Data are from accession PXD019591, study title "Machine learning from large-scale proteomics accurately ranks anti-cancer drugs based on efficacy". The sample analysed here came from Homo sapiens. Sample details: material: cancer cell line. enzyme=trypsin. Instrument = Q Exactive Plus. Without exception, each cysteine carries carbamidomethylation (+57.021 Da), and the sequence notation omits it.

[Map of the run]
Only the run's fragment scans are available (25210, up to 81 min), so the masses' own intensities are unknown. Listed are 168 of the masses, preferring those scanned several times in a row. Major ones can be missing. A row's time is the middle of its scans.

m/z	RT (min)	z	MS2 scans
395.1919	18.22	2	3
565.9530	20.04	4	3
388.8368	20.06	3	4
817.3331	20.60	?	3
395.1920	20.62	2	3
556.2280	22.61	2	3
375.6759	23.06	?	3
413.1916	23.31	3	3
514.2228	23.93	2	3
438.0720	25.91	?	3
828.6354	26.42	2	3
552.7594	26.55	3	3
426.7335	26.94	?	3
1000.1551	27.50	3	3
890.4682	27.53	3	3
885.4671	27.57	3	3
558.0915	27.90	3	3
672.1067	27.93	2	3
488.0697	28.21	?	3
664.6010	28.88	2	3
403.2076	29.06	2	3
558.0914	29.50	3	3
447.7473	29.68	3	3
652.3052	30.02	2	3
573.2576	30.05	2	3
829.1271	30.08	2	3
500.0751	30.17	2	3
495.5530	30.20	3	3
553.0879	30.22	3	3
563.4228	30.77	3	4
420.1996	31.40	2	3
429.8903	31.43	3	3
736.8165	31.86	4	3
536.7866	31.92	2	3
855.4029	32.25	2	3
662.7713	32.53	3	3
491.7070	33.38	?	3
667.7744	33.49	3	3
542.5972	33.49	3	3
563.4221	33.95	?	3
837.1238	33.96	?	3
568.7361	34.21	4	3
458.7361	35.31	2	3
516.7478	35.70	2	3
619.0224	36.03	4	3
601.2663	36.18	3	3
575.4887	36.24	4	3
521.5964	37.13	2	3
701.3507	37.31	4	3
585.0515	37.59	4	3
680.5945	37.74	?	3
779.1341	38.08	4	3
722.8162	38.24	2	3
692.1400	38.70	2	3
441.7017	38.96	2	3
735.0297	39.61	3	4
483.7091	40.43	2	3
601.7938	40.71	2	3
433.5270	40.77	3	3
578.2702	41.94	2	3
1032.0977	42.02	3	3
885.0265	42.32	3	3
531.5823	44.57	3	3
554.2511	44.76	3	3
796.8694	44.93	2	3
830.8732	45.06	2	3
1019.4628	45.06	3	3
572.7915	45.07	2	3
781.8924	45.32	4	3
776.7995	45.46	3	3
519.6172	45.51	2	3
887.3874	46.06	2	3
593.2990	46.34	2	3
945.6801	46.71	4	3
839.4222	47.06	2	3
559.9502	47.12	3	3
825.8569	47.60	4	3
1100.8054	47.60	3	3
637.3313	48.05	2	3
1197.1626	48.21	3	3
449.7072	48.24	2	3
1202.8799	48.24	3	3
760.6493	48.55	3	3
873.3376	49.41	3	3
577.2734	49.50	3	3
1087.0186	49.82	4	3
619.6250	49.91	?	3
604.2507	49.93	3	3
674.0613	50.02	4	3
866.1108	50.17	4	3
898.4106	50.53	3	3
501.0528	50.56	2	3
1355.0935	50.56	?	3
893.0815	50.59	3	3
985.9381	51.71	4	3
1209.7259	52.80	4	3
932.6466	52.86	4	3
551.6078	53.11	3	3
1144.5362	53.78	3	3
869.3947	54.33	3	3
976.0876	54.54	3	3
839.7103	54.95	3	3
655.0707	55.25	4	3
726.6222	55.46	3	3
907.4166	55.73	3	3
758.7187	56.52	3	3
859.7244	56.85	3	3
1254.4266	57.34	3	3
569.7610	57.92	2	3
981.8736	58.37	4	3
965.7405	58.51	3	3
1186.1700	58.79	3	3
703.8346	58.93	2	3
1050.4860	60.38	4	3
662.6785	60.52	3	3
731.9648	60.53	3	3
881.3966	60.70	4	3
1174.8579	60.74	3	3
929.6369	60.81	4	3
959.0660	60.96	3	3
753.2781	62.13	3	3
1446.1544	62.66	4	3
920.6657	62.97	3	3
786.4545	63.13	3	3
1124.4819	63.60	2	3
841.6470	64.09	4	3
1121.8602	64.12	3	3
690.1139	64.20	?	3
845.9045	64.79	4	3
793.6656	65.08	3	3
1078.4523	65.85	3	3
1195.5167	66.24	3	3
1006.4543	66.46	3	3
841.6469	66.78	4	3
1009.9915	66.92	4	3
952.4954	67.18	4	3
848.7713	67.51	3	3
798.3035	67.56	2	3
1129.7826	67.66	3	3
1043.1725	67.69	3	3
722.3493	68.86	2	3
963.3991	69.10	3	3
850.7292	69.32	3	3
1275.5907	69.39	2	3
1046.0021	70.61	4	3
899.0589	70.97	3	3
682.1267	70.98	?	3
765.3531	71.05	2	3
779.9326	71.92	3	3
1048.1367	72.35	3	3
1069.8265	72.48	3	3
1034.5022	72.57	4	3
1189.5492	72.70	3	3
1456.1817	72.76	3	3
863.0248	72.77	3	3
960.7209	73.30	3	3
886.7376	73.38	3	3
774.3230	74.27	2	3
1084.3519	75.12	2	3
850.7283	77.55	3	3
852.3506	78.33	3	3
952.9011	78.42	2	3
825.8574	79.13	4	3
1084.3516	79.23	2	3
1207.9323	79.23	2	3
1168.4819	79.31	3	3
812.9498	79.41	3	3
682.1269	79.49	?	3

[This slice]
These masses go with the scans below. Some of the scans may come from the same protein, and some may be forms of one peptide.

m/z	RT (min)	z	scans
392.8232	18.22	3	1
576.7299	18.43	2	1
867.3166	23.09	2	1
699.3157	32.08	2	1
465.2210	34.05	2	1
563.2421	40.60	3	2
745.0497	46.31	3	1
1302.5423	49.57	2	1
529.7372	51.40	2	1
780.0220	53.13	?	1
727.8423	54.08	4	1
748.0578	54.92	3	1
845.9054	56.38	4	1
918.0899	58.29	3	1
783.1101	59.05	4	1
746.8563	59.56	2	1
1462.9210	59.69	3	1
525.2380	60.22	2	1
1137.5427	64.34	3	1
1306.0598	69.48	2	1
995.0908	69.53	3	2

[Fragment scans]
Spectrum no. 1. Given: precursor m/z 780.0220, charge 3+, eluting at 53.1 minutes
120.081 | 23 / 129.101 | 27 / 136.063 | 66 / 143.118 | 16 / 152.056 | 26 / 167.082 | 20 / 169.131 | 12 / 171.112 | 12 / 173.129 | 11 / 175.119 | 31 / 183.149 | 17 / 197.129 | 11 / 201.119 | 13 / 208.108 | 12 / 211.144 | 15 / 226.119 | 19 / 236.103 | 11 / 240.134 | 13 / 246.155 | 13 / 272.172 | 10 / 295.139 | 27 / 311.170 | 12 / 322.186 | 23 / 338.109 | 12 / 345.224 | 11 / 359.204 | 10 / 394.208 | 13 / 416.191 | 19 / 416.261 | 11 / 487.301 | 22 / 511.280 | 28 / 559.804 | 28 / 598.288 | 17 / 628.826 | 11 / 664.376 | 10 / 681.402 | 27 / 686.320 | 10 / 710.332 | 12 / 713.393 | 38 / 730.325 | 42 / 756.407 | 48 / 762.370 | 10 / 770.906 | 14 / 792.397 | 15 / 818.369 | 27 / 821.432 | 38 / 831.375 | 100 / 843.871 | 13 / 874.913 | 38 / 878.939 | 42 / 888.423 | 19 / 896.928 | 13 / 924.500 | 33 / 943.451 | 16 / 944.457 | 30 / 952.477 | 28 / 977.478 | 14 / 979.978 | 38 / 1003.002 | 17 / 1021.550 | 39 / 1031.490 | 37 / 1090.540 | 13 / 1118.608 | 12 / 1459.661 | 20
Proposed peptide: AVS[+79.9663]PQSTKPMAESITY[+79.9663]AAVAR - firm
Peaks accounted for:
  143.118 a2
  171.112 b2
  175.119 y1
  240.134 b3-98
  246.155 y2
  338.109 b3
  345.224 y3
  416.191 y7^2
  416.261 y4
  487.301 y5
  730.325 y6
  831.375 y7
  888.423 y16^2
  943.451 y17-18^2
  944.457 y8
  1031.490 y9
  1459.661 y13

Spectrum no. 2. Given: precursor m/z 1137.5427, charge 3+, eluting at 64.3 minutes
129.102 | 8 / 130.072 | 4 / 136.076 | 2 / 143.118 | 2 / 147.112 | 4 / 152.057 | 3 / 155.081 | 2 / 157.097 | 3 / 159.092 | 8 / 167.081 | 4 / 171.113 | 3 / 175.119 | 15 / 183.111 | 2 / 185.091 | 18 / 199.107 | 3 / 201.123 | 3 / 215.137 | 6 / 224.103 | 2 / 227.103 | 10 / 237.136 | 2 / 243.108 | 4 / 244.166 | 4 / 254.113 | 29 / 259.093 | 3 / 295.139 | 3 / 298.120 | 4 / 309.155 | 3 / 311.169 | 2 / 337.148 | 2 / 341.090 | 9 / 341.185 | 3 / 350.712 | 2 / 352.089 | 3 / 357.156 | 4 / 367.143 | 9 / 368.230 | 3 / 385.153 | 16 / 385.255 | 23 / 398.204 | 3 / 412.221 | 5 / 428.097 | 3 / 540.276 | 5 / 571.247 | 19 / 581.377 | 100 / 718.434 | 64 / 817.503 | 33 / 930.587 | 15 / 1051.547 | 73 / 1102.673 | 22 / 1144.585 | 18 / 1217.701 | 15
Proposed peptide: SPS[+79.9663]MPSLNQTWPELNQSSEDTAIVHPVPIR - tentative / S[+79.9663]PSMPSLNQTWPELNQSSEDTAIVHPVPIR - tentative
The fragments leave the site open.
Fragments explained for the leading candidate:
  157.097 a2
  159.092 Imm-W
  167.081 b2-18
  175.119 y1
  183.111 internal-SL-18
  185.091 b2
  199.107 internal-PE-28
  201.123 internal-SL
  227.103 internal-PE
  237.136 internal-VH
  243.108 internal-NQ
  254.113 b3-98
  352.089 b3
  368.230 y3-17
  385.153 b4-98
  385.255 y3
  412.221 internal-PSLN
  540.276 internal-PSLNQ
  581.377 y5
  718.434 y6
  817.503 y7
  930.587 y8
  1051.547 y19^2
  1102.673 y10
  1144.585 y20^2
  1217.701 y11

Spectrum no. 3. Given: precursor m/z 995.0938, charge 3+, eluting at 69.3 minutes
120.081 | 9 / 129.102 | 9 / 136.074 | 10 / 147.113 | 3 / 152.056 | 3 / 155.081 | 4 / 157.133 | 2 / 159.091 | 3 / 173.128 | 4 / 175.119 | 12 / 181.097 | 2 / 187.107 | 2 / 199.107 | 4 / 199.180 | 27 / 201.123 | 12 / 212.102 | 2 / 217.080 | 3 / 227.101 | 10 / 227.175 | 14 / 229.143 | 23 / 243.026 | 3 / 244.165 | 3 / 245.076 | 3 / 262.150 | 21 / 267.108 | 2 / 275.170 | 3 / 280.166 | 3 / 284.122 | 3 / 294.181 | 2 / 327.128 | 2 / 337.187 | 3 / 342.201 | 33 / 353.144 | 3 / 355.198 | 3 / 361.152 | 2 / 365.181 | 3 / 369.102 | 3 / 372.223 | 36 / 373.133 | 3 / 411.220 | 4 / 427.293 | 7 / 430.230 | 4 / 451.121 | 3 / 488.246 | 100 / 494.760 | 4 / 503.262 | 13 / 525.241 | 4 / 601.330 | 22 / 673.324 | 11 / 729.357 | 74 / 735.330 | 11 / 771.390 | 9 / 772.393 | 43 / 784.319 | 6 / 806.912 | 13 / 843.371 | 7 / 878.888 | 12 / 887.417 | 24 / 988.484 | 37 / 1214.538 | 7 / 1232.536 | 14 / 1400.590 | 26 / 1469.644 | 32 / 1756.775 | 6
Proposed peptide: LLDLS[+79.9663]DSTSVASFPS[+79.9663]ADETDGNLPESR - tentative / LLDLSDS[+79.9663]TSVASFPS[+79.9663]ADETDGNLPESR - speculative / LLDLSDSTS[+79.9663]VASFPS[+79.9663]ADETDGNLPESR - speculative / LLDLSDSTSVAS[+79.9663]FPS[+79.9663]ADETDGNLPESR - speculative
The fragments leave the site open.
Fragments explained for the leading candidate:
  120.081 Imm-F
  175.119 y1
  187.107 internal-SV
  199.107 internal-PE-28
  199.180 a2
  217.080 internal-TD
  227.101 internal-PE
  227.175 b2
  245.076 internal-DE
  262.150 y2
  342.201 b3
  451.121 internal-PS[+79.9663]AD
  488.246 y4
  601.330 y5
  735.330 y14-98^2
  772.393 y7
  784.319 y14^2
  887.417 y8
  1214.538 y11-18
  1232.536 y11
  1469.644 y14-98

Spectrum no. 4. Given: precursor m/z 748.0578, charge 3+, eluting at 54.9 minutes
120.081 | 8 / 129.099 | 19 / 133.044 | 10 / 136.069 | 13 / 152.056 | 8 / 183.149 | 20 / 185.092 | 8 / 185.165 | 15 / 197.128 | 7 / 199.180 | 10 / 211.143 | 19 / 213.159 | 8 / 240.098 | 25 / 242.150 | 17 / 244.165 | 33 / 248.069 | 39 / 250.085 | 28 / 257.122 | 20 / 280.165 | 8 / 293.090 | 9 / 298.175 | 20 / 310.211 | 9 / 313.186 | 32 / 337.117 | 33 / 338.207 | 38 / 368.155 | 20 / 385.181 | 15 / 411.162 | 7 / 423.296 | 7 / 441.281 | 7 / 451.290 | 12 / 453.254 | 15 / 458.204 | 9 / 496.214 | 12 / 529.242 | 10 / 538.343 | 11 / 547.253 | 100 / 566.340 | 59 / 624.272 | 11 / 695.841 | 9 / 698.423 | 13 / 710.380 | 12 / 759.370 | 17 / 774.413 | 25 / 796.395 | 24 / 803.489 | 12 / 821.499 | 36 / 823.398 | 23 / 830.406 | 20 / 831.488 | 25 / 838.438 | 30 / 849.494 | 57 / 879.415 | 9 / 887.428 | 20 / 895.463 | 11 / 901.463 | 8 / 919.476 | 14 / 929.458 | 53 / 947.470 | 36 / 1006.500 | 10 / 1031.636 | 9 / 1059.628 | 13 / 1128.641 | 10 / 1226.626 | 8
Proposed peptide: [-17.0265]-QLLLQQQQQQQVSGLKS[+79.9663]PK - good
Peaks accounted for:
  197.128 a2
  244.165 y2
  310.211 a3
  313.186 y3-98
  338.207 b3
  385.181 internal-QQQ
  411.162 y3
  423.296 a4
  441.281 y4-98
  451.290 b4
  695.841 y12-17^2
  698.423 y7-98
  759.370 y13-18^2
  796.395 y7
  823.398 y14-18^2
  887.428 y15-18^2
  895.463 y8
  1006.500 y9-17

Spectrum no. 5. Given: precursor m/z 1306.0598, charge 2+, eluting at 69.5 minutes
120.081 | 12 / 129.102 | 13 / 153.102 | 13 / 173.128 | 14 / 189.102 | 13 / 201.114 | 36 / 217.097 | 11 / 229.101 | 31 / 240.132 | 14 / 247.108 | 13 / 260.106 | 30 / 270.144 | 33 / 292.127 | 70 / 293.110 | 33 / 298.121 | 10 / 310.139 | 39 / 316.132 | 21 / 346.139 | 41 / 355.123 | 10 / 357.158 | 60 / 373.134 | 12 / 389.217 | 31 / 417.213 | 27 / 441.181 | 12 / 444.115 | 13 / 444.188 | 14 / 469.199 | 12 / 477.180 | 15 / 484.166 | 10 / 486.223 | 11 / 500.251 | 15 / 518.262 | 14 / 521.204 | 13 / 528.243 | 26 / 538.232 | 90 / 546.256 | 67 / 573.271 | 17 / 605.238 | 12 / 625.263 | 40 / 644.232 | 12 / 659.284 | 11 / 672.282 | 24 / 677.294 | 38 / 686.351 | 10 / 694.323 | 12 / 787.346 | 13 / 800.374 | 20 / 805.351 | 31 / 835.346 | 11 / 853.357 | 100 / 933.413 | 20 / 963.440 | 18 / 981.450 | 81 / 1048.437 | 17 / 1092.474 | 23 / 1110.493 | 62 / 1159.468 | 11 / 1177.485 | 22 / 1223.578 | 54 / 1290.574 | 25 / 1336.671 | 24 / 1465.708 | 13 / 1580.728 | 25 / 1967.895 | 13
Proposed peptide: SLS[+79.9663]FEMQQDELIEKPMSPMQY - fair / S[+79.9663]LSFEMQQDELIEKPMSPMQY - speculative
The fragments leave the site open.
Fragments explained for the leading candidate:
  120.081 Imm-F
  173.128 a2
  229.101 internal-PM
  260.106 internal-MQ
  270.144 b3-98
  292.127 y2-18
  293.110 y2-17
  298.121 internal-PMS-18
  310.139 y2
  316.132 internal-PMS
  355.123 internal-QDE-18
  357.158 internal-PMQ
  373.134 internal-QDE
  417.213 b4-98
  441.181 y3
  444.115 internal-S[+79.9663]FE
  444.188 internal-SPMQ
  521.204 y4-17
  538.232 y4
  546.256 b5-98
  625.263 y5
  644.232 b5
  672.282 internal-PMSPMQ
  677.294 b6-98
  805.351 b7-98
  835.346 y7-18
  853.357 y7
  933.413 b8-98
  963.440 y8-18
  981.450 y8
  1048.437 b9-98
  1092.474 y9-18
  1110.493 y9
  1177.485 b10-98
  1223.578 y10
  1290.574 b11-98
  1336.671 y11
  1465.708 y12
  1580.728 y13
  1967.895 y16

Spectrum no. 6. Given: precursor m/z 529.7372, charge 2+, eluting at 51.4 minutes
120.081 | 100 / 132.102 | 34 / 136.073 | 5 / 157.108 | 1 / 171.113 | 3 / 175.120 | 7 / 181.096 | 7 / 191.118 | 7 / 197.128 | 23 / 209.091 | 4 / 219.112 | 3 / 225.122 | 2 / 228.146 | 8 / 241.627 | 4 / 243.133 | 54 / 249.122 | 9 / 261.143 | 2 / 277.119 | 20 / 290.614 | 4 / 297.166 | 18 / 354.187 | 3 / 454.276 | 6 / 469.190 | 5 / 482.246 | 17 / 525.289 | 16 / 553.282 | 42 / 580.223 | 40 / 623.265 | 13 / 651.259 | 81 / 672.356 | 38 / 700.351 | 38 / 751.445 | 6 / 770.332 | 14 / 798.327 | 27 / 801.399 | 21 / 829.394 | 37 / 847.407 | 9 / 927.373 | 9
Proposed peptide: RAS[+79.9663]GQAFEL - firm
Peaks accounted for:
  120.081 Imm-F
  132.102 y1
  191.118 internal-AF-28
  219.112 internal-AF
  228.146 b2
  241.627 b5-98^2
  243.133 y2-18
  249.122 internal-FE-28
  261.143 y2
  277.119 internal-FE
  290.614 b5^2
  297.166 b3-98
  354.187 b4-98
  482.246 b5-98
  553.282 b6-98
  580.223 b5
  623.265 a6
  651.259 b6
  700.351 b7-98
  770.332 a7
  798.327 b7
  829.394 b8-98
  927.373 b8

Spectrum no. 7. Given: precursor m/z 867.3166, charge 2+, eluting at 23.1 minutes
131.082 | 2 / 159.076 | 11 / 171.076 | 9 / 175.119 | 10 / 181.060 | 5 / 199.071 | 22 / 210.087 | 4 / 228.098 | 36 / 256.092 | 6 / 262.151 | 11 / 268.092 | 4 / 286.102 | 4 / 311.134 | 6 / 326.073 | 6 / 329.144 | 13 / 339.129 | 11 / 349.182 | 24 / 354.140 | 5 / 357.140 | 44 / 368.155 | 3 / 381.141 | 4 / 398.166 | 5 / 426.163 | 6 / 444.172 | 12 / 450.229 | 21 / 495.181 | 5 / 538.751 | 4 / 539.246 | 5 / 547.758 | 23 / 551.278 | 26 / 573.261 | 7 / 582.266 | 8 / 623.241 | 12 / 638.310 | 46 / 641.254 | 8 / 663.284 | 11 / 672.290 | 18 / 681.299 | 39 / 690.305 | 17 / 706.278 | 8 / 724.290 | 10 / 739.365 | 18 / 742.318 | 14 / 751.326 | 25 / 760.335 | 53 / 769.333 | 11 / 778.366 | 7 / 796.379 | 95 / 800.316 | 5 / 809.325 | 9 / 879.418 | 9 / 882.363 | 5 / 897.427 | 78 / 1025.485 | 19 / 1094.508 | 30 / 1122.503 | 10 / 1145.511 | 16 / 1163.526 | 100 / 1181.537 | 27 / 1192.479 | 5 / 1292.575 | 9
Proposed peptide: TGS[+79.9663]ESS[+79.9663]QTGTSTTSSR - good
Peaks accounted for:
  131.082 a2
  159.076 b2
  175.119 y1
  228.098 b3-98
  262.151 y2
  326.073 b3
  349.182 y3
  357.140 b4-98
  444.172 b5-98
  450.229 y4
  547.758 y11-98^2
  551.278 y5
  638.310 y6
  739.365 y7
  778.366 y8-18
  796.379 y8
  879.418 y9-18
  897.427 y9
  1025.485 y10
  1094.508 y11-98
  1181.537 y12-98
  1192.479 y11

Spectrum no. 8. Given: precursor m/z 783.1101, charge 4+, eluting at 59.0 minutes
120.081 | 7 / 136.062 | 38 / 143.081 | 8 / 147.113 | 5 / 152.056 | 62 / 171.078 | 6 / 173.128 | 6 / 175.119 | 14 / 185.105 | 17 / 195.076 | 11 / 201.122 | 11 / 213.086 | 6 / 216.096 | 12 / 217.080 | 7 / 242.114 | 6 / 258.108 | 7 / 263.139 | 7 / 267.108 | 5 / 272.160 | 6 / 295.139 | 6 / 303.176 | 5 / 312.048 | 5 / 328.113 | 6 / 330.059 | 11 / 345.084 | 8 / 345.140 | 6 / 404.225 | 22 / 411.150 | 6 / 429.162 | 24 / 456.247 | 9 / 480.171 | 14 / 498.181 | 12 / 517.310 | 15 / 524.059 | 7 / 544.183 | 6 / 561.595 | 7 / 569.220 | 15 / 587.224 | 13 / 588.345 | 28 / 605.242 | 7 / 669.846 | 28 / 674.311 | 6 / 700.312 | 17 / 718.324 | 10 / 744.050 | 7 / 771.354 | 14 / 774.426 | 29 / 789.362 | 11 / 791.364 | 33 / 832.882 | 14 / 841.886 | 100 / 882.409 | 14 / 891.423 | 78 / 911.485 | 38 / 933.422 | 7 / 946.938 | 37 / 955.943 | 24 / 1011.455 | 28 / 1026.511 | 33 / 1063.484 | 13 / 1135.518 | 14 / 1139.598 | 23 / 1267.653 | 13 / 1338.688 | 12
Proposed peptide: ETDTSALAAGSSQEVTY[+79.9663]AQLDHWALTQR - firm
Peaks accounted for:
  143.081 internal-AA
  173.128 internal-VT-28
  175.119 y1
  201.122 internal-VT
  213.086 b2-18
  216.096 internal-SQ
  217.080 internal-TD
  258.108 internal-QE
  272.160 internal-SAL
  303.176 y2
  328.113 b3-18
  345.084 internal-TY[+79.9663]
  345.140 internal-SQE
  404.225 y3
  429.162 b4-18
  456.247 y7^2
  517.310 y4
  544.183 internal-TY[+79.9663]AQ
  561.595 y13^3
  587.224 b6-18
  588.345 y5
  605.242 b6
  669.846 y11^2
  700.312 b7-18
  718.324 b7
  771.354 b8-18
  774.426 y6
  789.362 b8
  791.364 y12^2
  832.882 y13-18^2
  841.886 y13^2
  882.409 y14-18^2
  891.423 y14^2
  911.485 y7
  946.938 y15-18^2
  955.943 y15^2
  1011.455 y16-17^2
  1026.511 y8
  1063.484 y17^2
  1135.518 y19^2
  1139.598 y9
  1267.653 y10
  1338.688 y11

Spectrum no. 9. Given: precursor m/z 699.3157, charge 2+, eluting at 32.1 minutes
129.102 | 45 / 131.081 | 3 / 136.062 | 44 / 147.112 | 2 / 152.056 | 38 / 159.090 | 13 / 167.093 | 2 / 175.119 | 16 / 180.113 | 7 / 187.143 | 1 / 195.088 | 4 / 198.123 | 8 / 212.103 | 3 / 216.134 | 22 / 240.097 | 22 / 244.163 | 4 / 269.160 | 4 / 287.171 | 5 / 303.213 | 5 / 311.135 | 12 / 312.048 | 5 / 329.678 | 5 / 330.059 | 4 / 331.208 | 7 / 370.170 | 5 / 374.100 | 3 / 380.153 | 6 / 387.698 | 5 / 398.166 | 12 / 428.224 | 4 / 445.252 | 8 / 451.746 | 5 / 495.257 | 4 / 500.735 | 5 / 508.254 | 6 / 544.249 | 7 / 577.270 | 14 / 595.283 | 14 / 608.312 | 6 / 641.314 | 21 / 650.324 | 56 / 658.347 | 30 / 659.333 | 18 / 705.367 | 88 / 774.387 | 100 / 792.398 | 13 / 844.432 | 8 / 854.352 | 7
Proposed peptide: [-17.0265]-QQASKS[+79.9663]PYNGVR - firm
Peaks accounted for:
  175.119 y1
  198.123 internal-SK-18
  212.103 a2
  216.134 internal-SK
  240.097 b2
  269.160 internal-ASK-18
  287.171 internal-ASK
  311.135 b3
  331.208 y3
  370.170 a4
  380.153 b4-18
  387.698 y7-98^2
  398.166 b4
  428.224 y4-17
  445.252 y4
  451.746 y8-98^2
  495.257 y9-98^2
  500.735 y8^2
  508.254 b5-18
  544.249 y9^2
  595.283 b6-98
  608.312 y5
  650.324 parent-98^2
  705.367 y6
  774.387 y7-98
  854.352 y7-18

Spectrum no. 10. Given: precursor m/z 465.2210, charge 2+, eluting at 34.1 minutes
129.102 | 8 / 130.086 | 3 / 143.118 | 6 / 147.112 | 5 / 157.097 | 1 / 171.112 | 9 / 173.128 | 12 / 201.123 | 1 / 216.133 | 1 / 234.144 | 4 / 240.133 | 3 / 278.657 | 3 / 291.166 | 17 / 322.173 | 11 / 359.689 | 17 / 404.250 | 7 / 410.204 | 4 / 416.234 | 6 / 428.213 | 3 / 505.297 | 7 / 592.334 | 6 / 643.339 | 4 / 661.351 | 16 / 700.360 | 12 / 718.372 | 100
Proposed peptide: LGS[+79.9663]STLGSK - firm
Peaks accounted for:
  129.102 y1-18
  130.086 y1-17
  143.118 a2
  147.112 y1
  171.112 b2
  216.133 y2-18
  234.144 y2
  240.133 b3-98
  291.166 y3
  359.689 y8-98^2
  404.250 y4
  416.234 parent-98^2
  428.213 b5-98
  505.297 y5
  592.334 y6
  661.351 y7-98
  718.372 y8-98

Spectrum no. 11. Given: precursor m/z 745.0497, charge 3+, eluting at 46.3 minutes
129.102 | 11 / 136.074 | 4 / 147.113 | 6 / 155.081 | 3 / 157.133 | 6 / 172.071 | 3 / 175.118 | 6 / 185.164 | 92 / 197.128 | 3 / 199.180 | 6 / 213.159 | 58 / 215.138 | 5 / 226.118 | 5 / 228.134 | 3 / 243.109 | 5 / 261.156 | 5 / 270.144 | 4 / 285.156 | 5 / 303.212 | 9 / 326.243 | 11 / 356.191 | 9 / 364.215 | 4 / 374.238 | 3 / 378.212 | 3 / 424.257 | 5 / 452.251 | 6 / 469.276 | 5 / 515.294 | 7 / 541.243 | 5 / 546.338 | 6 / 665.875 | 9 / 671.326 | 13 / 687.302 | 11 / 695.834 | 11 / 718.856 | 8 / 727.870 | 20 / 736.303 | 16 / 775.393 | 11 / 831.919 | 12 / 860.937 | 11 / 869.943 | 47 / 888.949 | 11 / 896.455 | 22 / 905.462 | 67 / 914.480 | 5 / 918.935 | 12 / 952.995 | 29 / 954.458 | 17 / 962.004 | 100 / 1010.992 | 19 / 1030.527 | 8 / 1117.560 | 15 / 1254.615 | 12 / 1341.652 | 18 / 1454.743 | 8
Proposed peptide: VILAGNLLSHSTQSRDS[+79.9663]INK - tentative / VILAGNLLSHSTQS[+79.9663]RDSINK - speculative / VILAGNLLSHST[+79.9663]QSRDSINK - speculative
The fragments leave the site open.
Fragments explained for the leading candidate:
  129.102 y1-18
  147.113 y1
  172.071 internal-GN
  185.164 a2
  213.159 b2
  228.134 internal-NL
  243.109 internal-AGN
  261.156 y2
  285.156 internal-GNL
  326.243 b3
  356.191 internal-LAGN
  374.238 y3
  541.243 y4
  671.326 y12-98^2
  727.870 y13-98^2
  869.943 y16-98^2
  905.462 y17-98^2
  918.935 y16^2
  954.458 y17^2
  962.004 y18-98^2
  1010.992 y18^2
  1030.527 y9-98
  1117.560 y10-98
  1254.615 y11-98
  1341.652 y12-98
  1454.743 y13-98

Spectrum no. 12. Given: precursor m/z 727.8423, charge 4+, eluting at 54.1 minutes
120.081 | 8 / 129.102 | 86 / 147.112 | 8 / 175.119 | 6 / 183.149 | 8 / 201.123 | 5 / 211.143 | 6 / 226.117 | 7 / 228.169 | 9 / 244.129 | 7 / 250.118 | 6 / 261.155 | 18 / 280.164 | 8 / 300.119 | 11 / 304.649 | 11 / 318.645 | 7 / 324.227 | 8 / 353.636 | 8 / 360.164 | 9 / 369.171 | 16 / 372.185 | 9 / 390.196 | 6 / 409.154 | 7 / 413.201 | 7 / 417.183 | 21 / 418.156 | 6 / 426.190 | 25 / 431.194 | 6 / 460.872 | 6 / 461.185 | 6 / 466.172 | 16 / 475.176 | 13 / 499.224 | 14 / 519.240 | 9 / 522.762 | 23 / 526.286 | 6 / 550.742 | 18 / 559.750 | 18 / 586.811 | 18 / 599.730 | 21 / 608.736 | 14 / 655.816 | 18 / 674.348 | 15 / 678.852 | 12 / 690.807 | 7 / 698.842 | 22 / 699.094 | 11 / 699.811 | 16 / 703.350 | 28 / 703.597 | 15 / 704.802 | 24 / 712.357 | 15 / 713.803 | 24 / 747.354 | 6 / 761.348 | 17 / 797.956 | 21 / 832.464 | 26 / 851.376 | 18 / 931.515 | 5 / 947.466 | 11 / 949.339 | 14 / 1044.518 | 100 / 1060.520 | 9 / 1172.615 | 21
Proposed peptide: RTGS[+79.9663]DHTNPTS[+79.9663]PLLVKPSDLLEENK - fair / RT[+79.9663]GSDHTNPTS[+79.9663]PLLVKPSDLLEENK - speculative
The fragments leave the site open.
Fragments explained for the leading candidate:
  129.102 y1-18
  147.112 y1
  183.149 internal-PL-28
  211.143 internal-PL
  228.169 internal-VK
  244.129 y2-17
  250.118 b5-98^2
  261.155 y2
  300.119 internal-PSD
  318.645 b6-98^2
  324.227 internal-PLL
  369.171 b7-98^2
  372.185 y3-18
  390.196 y3
  409.154 b7-18^2
  413.201 internal-PSDL
  418.156 b7^2
  426.190 b8-98^2
  466.172 b8-18^2
  475.176 b8^2
  499.224 b5-98
  519.240 y4
  522.762 y9^2
  526.286 internal-PSDLL
  586.811 y10^2
  608.736 b11-98^2
  703.350 parent-98^4
  703.597 parent-98^4 isotope
  713.803 b13-98^2
  797.956 y14^2
  832.464 y15-98^2
  851.376 b8-98
  931.515 y17-98^2
  947.466 y8
  1044.518 y9
  1172.615 y10

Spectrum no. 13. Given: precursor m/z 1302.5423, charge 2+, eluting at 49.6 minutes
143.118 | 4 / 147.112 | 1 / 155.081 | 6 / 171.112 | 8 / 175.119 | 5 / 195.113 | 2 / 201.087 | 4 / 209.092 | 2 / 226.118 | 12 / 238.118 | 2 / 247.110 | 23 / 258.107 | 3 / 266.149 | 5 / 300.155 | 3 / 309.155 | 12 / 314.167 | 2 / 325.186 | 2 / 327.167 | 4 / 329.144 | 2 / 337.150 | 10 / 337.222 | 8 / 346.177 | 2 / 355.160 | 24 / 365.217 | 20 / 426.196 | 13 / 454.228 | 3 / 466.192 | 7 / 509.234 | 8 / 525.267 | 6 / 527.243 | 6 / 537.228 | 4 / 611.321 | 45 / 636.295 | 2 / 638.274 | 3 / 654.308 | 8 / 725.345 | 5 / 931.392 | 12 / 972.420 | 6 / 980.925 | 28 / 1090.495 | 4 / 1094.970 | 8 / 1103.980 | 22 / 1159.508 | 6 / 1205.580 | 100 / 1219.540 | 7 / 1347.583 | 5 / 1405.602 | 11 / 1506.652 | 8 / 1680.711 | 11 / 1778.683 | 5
Proposed peptide: VAEPGAEATSSTGEESGS[+79.9663]EHPPAVPM - fair / VAEPGAEATSSTGEES[+79.9663]GSEHPPAVPM - speculative
The fragments leave the site open.
Fragments explained for the leading candidate:
  143.118 a2
  171.112 b2
  226.118 internal-PGA
  247.110 y2
  258.107 internal-GAE
  266.149 internal-PPA
  300.155 b3
  329.144 internal-GAEA
  346.177 y3
  355.160 internal-AEPG
  365.217 internal-PPAV
  426.196 internal-PGAEA
  454.228 b5
  525.267 b6
  527.243 internal-PGAEAT
  611.321 y6
  636.295 b7-18
  654.308 b7
  725.345 b8
  1090.495 y11-98
  1103.980 y23-98^2
  1219.540 y12-98
  1405.602 y14-98
  1506.652 y15-98
  1680.711 y17-98
  1778.683 y17

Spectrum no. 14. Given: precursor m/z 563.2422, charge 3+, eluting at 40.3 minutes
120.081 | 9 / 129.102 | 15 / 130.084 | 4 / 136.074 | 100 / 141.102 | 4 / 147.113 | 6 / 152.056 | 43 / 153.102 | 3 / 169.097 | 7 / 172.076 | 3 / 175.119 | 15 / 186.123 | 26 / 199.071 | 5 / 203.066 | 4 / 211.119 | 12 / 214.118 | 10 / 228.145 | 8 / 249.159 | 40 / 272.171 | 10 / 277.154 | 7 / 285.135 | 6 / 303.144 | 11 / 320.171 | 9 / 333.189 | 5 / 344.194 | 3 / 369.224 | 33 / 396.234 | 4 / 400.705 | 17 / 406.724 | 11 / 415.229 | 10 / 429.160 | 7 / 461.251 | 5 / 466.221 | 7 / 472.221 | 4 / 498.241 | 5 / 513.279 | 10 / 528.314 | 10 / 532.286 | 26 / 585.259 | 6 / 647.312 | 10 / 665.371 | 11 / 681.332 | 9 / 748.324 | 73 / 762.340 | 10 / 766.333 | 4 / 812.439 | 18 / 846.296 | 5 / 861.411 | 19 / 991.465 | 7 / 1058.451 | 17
Proposed peptide: ARPATDS[+79.9663]FDDYPPR - fair / ARPAT[+79.9663]DSFDDYPPR - speculative
The fragments leave the site open.
Fragments explained for the leading candidate:
  120.081 Imm-F
  136.074 Imm-Y
  175.119 y1
  211.119 b2-17
  228.145 b2
  272.171 y2
  369.224 y3
  396.234 b4
  472.221 b9-98^2
  532.286 y4
  647.312 y5
  681.332 b7-98
  762.340 y6
  1058.451 b10-98

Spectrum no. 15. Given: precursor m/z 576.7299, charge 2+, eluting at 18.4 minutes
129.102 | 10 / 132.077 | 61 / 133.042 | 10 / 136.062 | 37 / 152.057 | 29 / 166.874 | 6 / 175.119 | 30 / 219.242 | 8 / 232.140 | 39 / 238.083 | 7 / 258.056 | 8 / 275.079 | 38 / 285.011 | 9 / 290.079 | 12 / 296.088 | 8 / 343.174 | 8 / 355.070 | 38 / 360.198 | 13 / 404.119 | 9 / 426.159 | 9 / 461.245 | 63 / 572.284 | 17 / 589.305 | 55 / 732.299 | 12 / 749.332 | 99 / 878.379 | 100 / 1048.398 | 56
Proposed peptide: NCECQTQGR - firm
Peaks accounted for:
  133.042 Imm-C(cam)
  175.119 y1
  232.140 y2
  258.056 b2-17
  275.079 b2
  290.079 internal-CE
  343.174 y3-17
  360.198 y3
  404.119 b3
  461.245 y4
  572.284 y5-17
  589.305 y5
  732.299 y6-17
  749.332 y6
  878.379 y7

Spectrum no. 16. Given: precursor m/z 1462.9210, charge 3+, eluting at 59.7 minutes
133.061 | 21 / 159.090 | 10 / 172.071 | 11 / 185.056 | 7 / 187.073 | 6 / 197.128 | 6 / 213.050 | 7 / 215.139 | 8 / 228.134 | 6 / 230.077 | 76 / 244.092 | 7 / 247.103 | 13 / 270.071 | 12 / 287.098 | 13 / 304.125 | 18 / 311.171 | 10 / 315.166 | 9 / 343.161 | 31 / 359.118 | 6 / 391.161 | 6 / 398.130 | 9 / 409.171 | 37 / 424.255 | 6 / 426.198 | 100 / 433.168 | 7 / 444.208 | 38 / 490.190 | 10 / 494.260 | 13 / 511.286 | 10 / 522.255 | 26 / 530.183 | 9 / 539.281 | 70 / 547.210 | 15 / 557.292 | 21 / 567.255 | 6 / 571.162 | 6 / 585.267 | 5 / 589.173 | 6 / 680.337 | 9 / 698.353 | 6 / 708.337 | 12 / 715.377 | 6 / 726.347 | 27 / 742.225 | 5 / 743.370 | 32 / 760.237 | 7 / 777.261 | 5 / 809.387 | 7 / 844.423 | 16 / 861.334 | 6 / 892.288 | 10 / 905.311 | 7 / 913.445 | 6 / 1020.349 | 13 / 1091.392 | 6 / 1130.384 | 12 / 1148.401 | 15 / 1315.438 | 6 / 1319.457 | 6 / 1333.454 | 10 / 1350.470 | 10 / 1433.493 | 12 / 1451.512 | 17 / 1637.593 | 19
Proposed peptide: not identified

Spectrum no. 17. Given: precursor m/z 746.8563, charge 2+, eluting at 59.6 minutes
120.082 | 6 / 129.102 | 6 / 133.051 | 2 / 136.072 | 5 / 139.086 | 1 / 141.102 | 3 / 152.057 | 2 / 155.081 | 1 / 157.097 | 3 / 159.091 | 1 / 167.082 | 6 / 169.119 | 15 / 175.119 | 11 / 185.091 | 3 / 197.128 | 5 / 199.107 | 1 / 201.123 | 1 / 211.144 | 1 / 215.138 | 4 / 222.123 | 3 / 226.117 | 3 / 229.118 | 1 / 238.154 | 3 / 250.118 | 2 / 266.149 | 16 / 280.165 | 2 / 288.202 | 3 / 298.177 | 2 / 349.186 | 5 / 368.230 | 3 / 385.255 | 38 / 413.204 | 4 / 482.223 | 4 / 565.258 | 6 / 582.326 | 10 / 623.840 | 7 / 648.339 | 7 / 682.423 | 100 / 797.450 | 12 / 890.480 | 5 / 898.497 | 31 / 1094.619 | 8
Proposed peptide: no reliable match

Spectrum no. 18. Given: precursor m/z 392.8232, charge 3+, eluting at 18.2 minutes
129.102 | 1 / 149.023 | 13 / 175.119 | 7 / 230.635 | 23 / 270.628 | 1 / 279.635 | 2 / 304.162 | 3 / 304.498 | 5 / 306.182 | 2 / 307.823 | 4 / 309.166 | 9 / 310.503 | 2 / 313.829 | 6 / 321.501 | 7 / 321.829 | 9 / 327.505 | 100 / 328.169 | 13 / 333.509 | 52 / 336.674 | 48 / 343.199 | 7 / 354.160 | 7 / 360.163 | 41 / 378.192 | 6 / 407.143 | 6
Proposed peptide: S[+79.9663]RT[+79.9663]PDRER - firm
Peaks accounted for:
  175.119 y1
  230.635 y3^2
  279.635 y4-17^2
  304.162 y2
  336.674 y5^2
  360.163 parent-98^3
  378.192 y6-98^2
  407.143 b3-98

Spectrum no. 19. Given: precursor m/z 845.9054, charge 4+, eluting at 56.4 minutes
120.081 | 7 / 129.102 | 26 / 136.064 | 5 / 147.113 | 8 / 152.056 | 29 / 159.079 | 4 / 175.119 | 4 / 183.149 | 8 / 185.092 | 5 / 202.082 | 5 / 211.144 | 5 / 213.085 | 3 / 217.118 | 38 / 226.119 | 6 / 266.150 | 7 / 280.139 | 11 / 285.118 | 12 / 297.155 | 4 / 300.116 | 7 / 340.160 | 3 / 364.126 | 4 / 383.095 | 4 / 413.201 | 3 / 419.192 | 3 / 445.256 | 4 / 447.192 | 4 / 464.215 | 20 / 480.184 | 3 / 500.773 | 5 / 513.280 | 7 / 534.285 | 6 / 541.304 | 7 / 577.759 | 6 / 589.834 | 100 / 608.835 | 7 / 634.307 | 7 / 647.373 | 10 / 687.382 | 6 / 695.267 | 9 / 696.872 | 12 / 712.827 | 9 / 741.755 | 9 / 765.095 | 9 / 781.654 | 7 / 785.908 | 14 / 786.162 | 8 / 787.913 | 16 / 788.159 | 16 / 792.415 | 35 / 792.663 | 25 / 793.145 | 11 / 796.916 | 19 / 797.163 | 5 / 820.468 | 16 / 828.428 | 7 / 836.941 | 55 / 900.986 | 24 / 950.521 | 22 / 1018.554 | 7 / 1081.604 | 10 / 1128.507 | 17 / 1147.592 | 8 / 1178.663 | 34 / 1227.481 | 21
Proposed peptide: TGS[+79.9663]DHTNPTS[+79.9663]PLLVKPSDLLEENKINSSVK - tentative / TGSDHT[+79.9663]NPTS[+79.9663]PLLVKPSDLLEENKINSSVK - speculative / T[+79.9663]GSDHTNPTS[+79.9663]PLLVKPSDLLEENKINSSVK - speculative / TGSDHTNPT[+79.9663]S[+79.9663]PLLVKPSDLLEENKINSSVK - speculative
The fragments leave the site open.
Fragments explained for the leading candidate:
  129.102 y1-18
  147.113 y1
  159.079 b2
  300.116 internal-PSD
  413.201 internal-PSDL
  445.256 y8^2
  447.192 b9-98^2
  480.184 b5-98
  500.773 y9-18^2
  534.285 y5
  647.373 y6
  687.382 y12^2
  695.267 b7-98
  741.755 y20^3
  828.428 y15-17^2
  836.941 y15^2
  900.986 y16^2
  950.521 y17^2
  1018.554 y9
  1147.592 y10

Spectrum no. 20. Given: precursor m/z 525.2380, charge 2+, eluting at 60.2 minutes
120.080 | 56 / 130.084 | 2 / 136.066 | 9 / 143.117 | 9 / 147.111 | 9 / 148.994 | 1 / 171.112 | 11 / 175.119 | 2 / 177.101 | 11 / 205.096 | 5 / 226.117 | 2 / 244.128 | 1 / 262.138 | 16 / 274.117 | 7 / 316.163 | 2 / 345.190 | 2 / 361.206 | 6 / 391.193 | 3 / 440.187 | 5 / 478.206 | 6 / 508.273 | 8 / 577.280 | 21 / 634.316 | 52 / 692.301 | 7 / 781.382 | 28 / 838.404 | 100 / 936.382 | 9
Proposed peptide: IGFGS[+79.9663]FVDK - good / LGFGS[+79.9663]FVDK - speculative
These differ only by I and L, which have the same mass.
Fragments explained for the leading candidate:
  120.080 Imm-F
  130.084 y1-17
  143.117 a2
  147.111 y1
  171.112 b2
  177.101 internal-GF-28
  205.096 internal-GF
  244.128 y2-18
  262.138 y2
  361.206 y3
  391.193 y7-98^2
  440.187 y7^2
  508.273 y4
  634.316 y6-98
  781.382 y7-98
  838.404 y8-98
  936.382 y8

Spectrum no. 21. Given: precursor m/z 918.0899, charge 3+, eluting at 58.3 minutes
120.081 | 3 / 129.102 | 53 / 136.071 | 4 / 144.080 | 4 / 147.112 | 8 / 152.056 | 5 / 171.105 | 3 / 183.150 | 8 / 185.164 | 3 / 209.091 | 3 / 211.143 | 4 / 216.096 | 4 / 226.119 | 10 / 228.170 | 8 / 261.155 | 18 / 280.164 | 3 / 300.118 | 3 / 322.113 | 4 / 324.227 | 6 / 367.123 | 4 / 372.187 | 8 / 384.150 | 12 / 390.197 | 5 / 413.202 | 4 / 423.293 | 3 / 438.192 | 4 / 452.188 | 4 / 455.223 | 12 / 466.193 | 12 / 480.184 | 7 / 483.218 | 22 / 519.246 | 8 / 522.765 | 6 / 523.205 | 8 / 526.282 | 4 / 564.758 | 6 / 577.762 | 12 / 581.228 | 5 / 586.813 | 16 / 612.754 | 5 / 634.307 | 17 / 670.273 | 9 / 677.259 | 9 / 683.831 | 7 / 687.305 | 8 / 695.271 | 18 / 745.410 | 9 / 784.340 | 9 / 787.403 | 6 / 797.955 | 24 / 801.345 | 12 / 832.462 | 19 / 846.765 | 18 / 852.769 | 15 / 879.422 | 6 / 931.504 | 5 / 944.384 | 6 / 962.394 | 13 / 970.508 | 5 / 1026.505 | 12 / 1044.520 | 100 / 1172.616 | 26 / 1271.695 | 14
Proposed peptide: TGS[+79.9663]DHTNPTS[+79.9663]PLLVKPSDLLEENK - tentative / T[+79.9663]GSDHTNPTS[+79.9663]PLLVKPSDLLEENK - tentative / TGSDHT[+79.9663]NPTS[+79.9663]PLLVKPSDLLEENK - speculative
The fragments leave the site open.
Fragments explained for the leading candidate:
  129.102 y1-18
  147.112 y1
  183.150 internal-PL-28
  211.143 internal-PL
  216.096 internal-TN
  228.170 internal-VK
  261.155 y2
  300.118 internal-PSD
  324.227 internal-PLL
  372.187 y3-18
  390.197 y3
  413.202 internal-PSDL
  480.184 b5-98
  519.246 y4
  522.765 y9^2
  581.228 b6-98
  586.813 y10^2
  695.271 b7-98
  745.410 y6
  797.955 y14^2
  832.462 y15-98^2
  931.504 y17-98^2
  1026.505 y9-18
  1044.520 y9
  1172.616 y10
  1271.695 y11

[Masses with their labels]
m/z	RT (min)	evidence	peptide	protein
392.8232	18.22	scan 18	S[+79.9663]RT[+79.9663]PDRER	DDX23
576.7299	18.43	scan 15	NCECQTQGR	ITGB2
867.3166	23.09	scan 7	TGS[+79.9663]ESS[+79.9663]QTGTSTTSSR	EIF4B
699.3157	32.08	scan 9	[-17.0265]-QQASKS[+79.9663]PYNGVR	CCNL1
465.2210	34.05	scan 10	LGS[+79.9663]STLGSK	CLASP1
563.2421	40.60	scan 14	ARPATDS[+79.9663]FDDYPPR (site uncertain)	EIF4B
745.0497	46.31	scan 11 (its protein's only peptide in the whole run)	VILAGNLLSHSTQSRDS[+79.9663]INK (site uncertain)	POLD2 (rests on one peptide)
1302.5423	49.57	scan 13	VAEPGAEATSSTGEESGS[+79.9663]EHPPAVPM (site uncertain)	RRP1B
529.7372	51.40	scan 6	RAS[+79.9663]GQAFEL	STMN1 (or a close relative)
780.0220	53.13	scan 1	AVS[+79.9663]PQSTKPMAESITY[+79.9663]AAVAR	LAIR1
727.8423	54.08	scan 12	RTGS[+79.9663]DHTNPTS[+79.9663]PLLVKPSDLLEENK (site uncertain)	REPS1
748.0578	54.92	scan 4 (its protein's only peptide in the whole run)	[-17.0265]-QLLLQQQQQQQVSGLKS[+79.9663]PK	FOXP1 (rests on one peptide)
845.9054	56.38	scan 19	TGS[+79.9663]DHTNPTS[+79.9663]PLLVKPSDLLEENKINSSVK (site uncertain)	REPS1
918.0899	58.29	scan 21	TGS[+79.9663]DHTNPTS[+79.9663]PLLVKPSDLLEENK (site uncertain)	REPS1
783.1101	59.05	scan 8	ETDTSALAAGSSQEVTY[+79.9663]AQLDHWALTQR	LAIR1
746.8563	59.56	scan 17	unassigned	-
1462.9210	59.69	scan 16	unassigned	-
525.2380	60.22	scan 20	IGFGS[+79.9663]FVDK	ITGB2 (or a close relative)
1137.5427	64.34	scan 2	SPS[+79.9663]MPSLNQTWPELNQSSEDTAIVHPVPIR (site uncertain)	a variant or close relative of REPS1
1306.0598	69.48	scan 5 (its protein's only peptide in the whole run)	SLS[+79.9663]FEMQQDELIEKPMSPMQY (site uncertain)	IVNS1ABP (rests on one peptide)
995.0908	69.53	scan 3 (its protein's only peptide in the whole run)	LLDLS[+79.9663]DSTSVASFPS[+79.9663]ADETDGNLPESR (only a guess)	ROCK1, if the peptide is right (rests on one peptide)

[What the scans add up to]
- Scans 1 and 8: 2 peptides of Leukocyte-associated immunoglobulin-like receptor 1 (LAIR1, Q6GTX8). These scans cover residues 235-262 and 266-286 of its 287 residues.
- Scans 2, 12, 19 and 21: 4 peptides of RalBP1-associated Eps domain-containing protein 1 (REPS1, Q96D71) or of its close relatives.
- Scans 7 and 14: 2 peptides of Eukaryotic translation initiation factor 4B (EIF4B, P23588). These scans cover residues 201-214 and 420-435 of its 611 residues.
- Scans 15 and 20: 2 peptides of Integrin beta-2 (ITGB2, P05107). These scans cover residues 166-174 and 480-488 of its 769 residues. 1 of the peptides could also come from a close relative.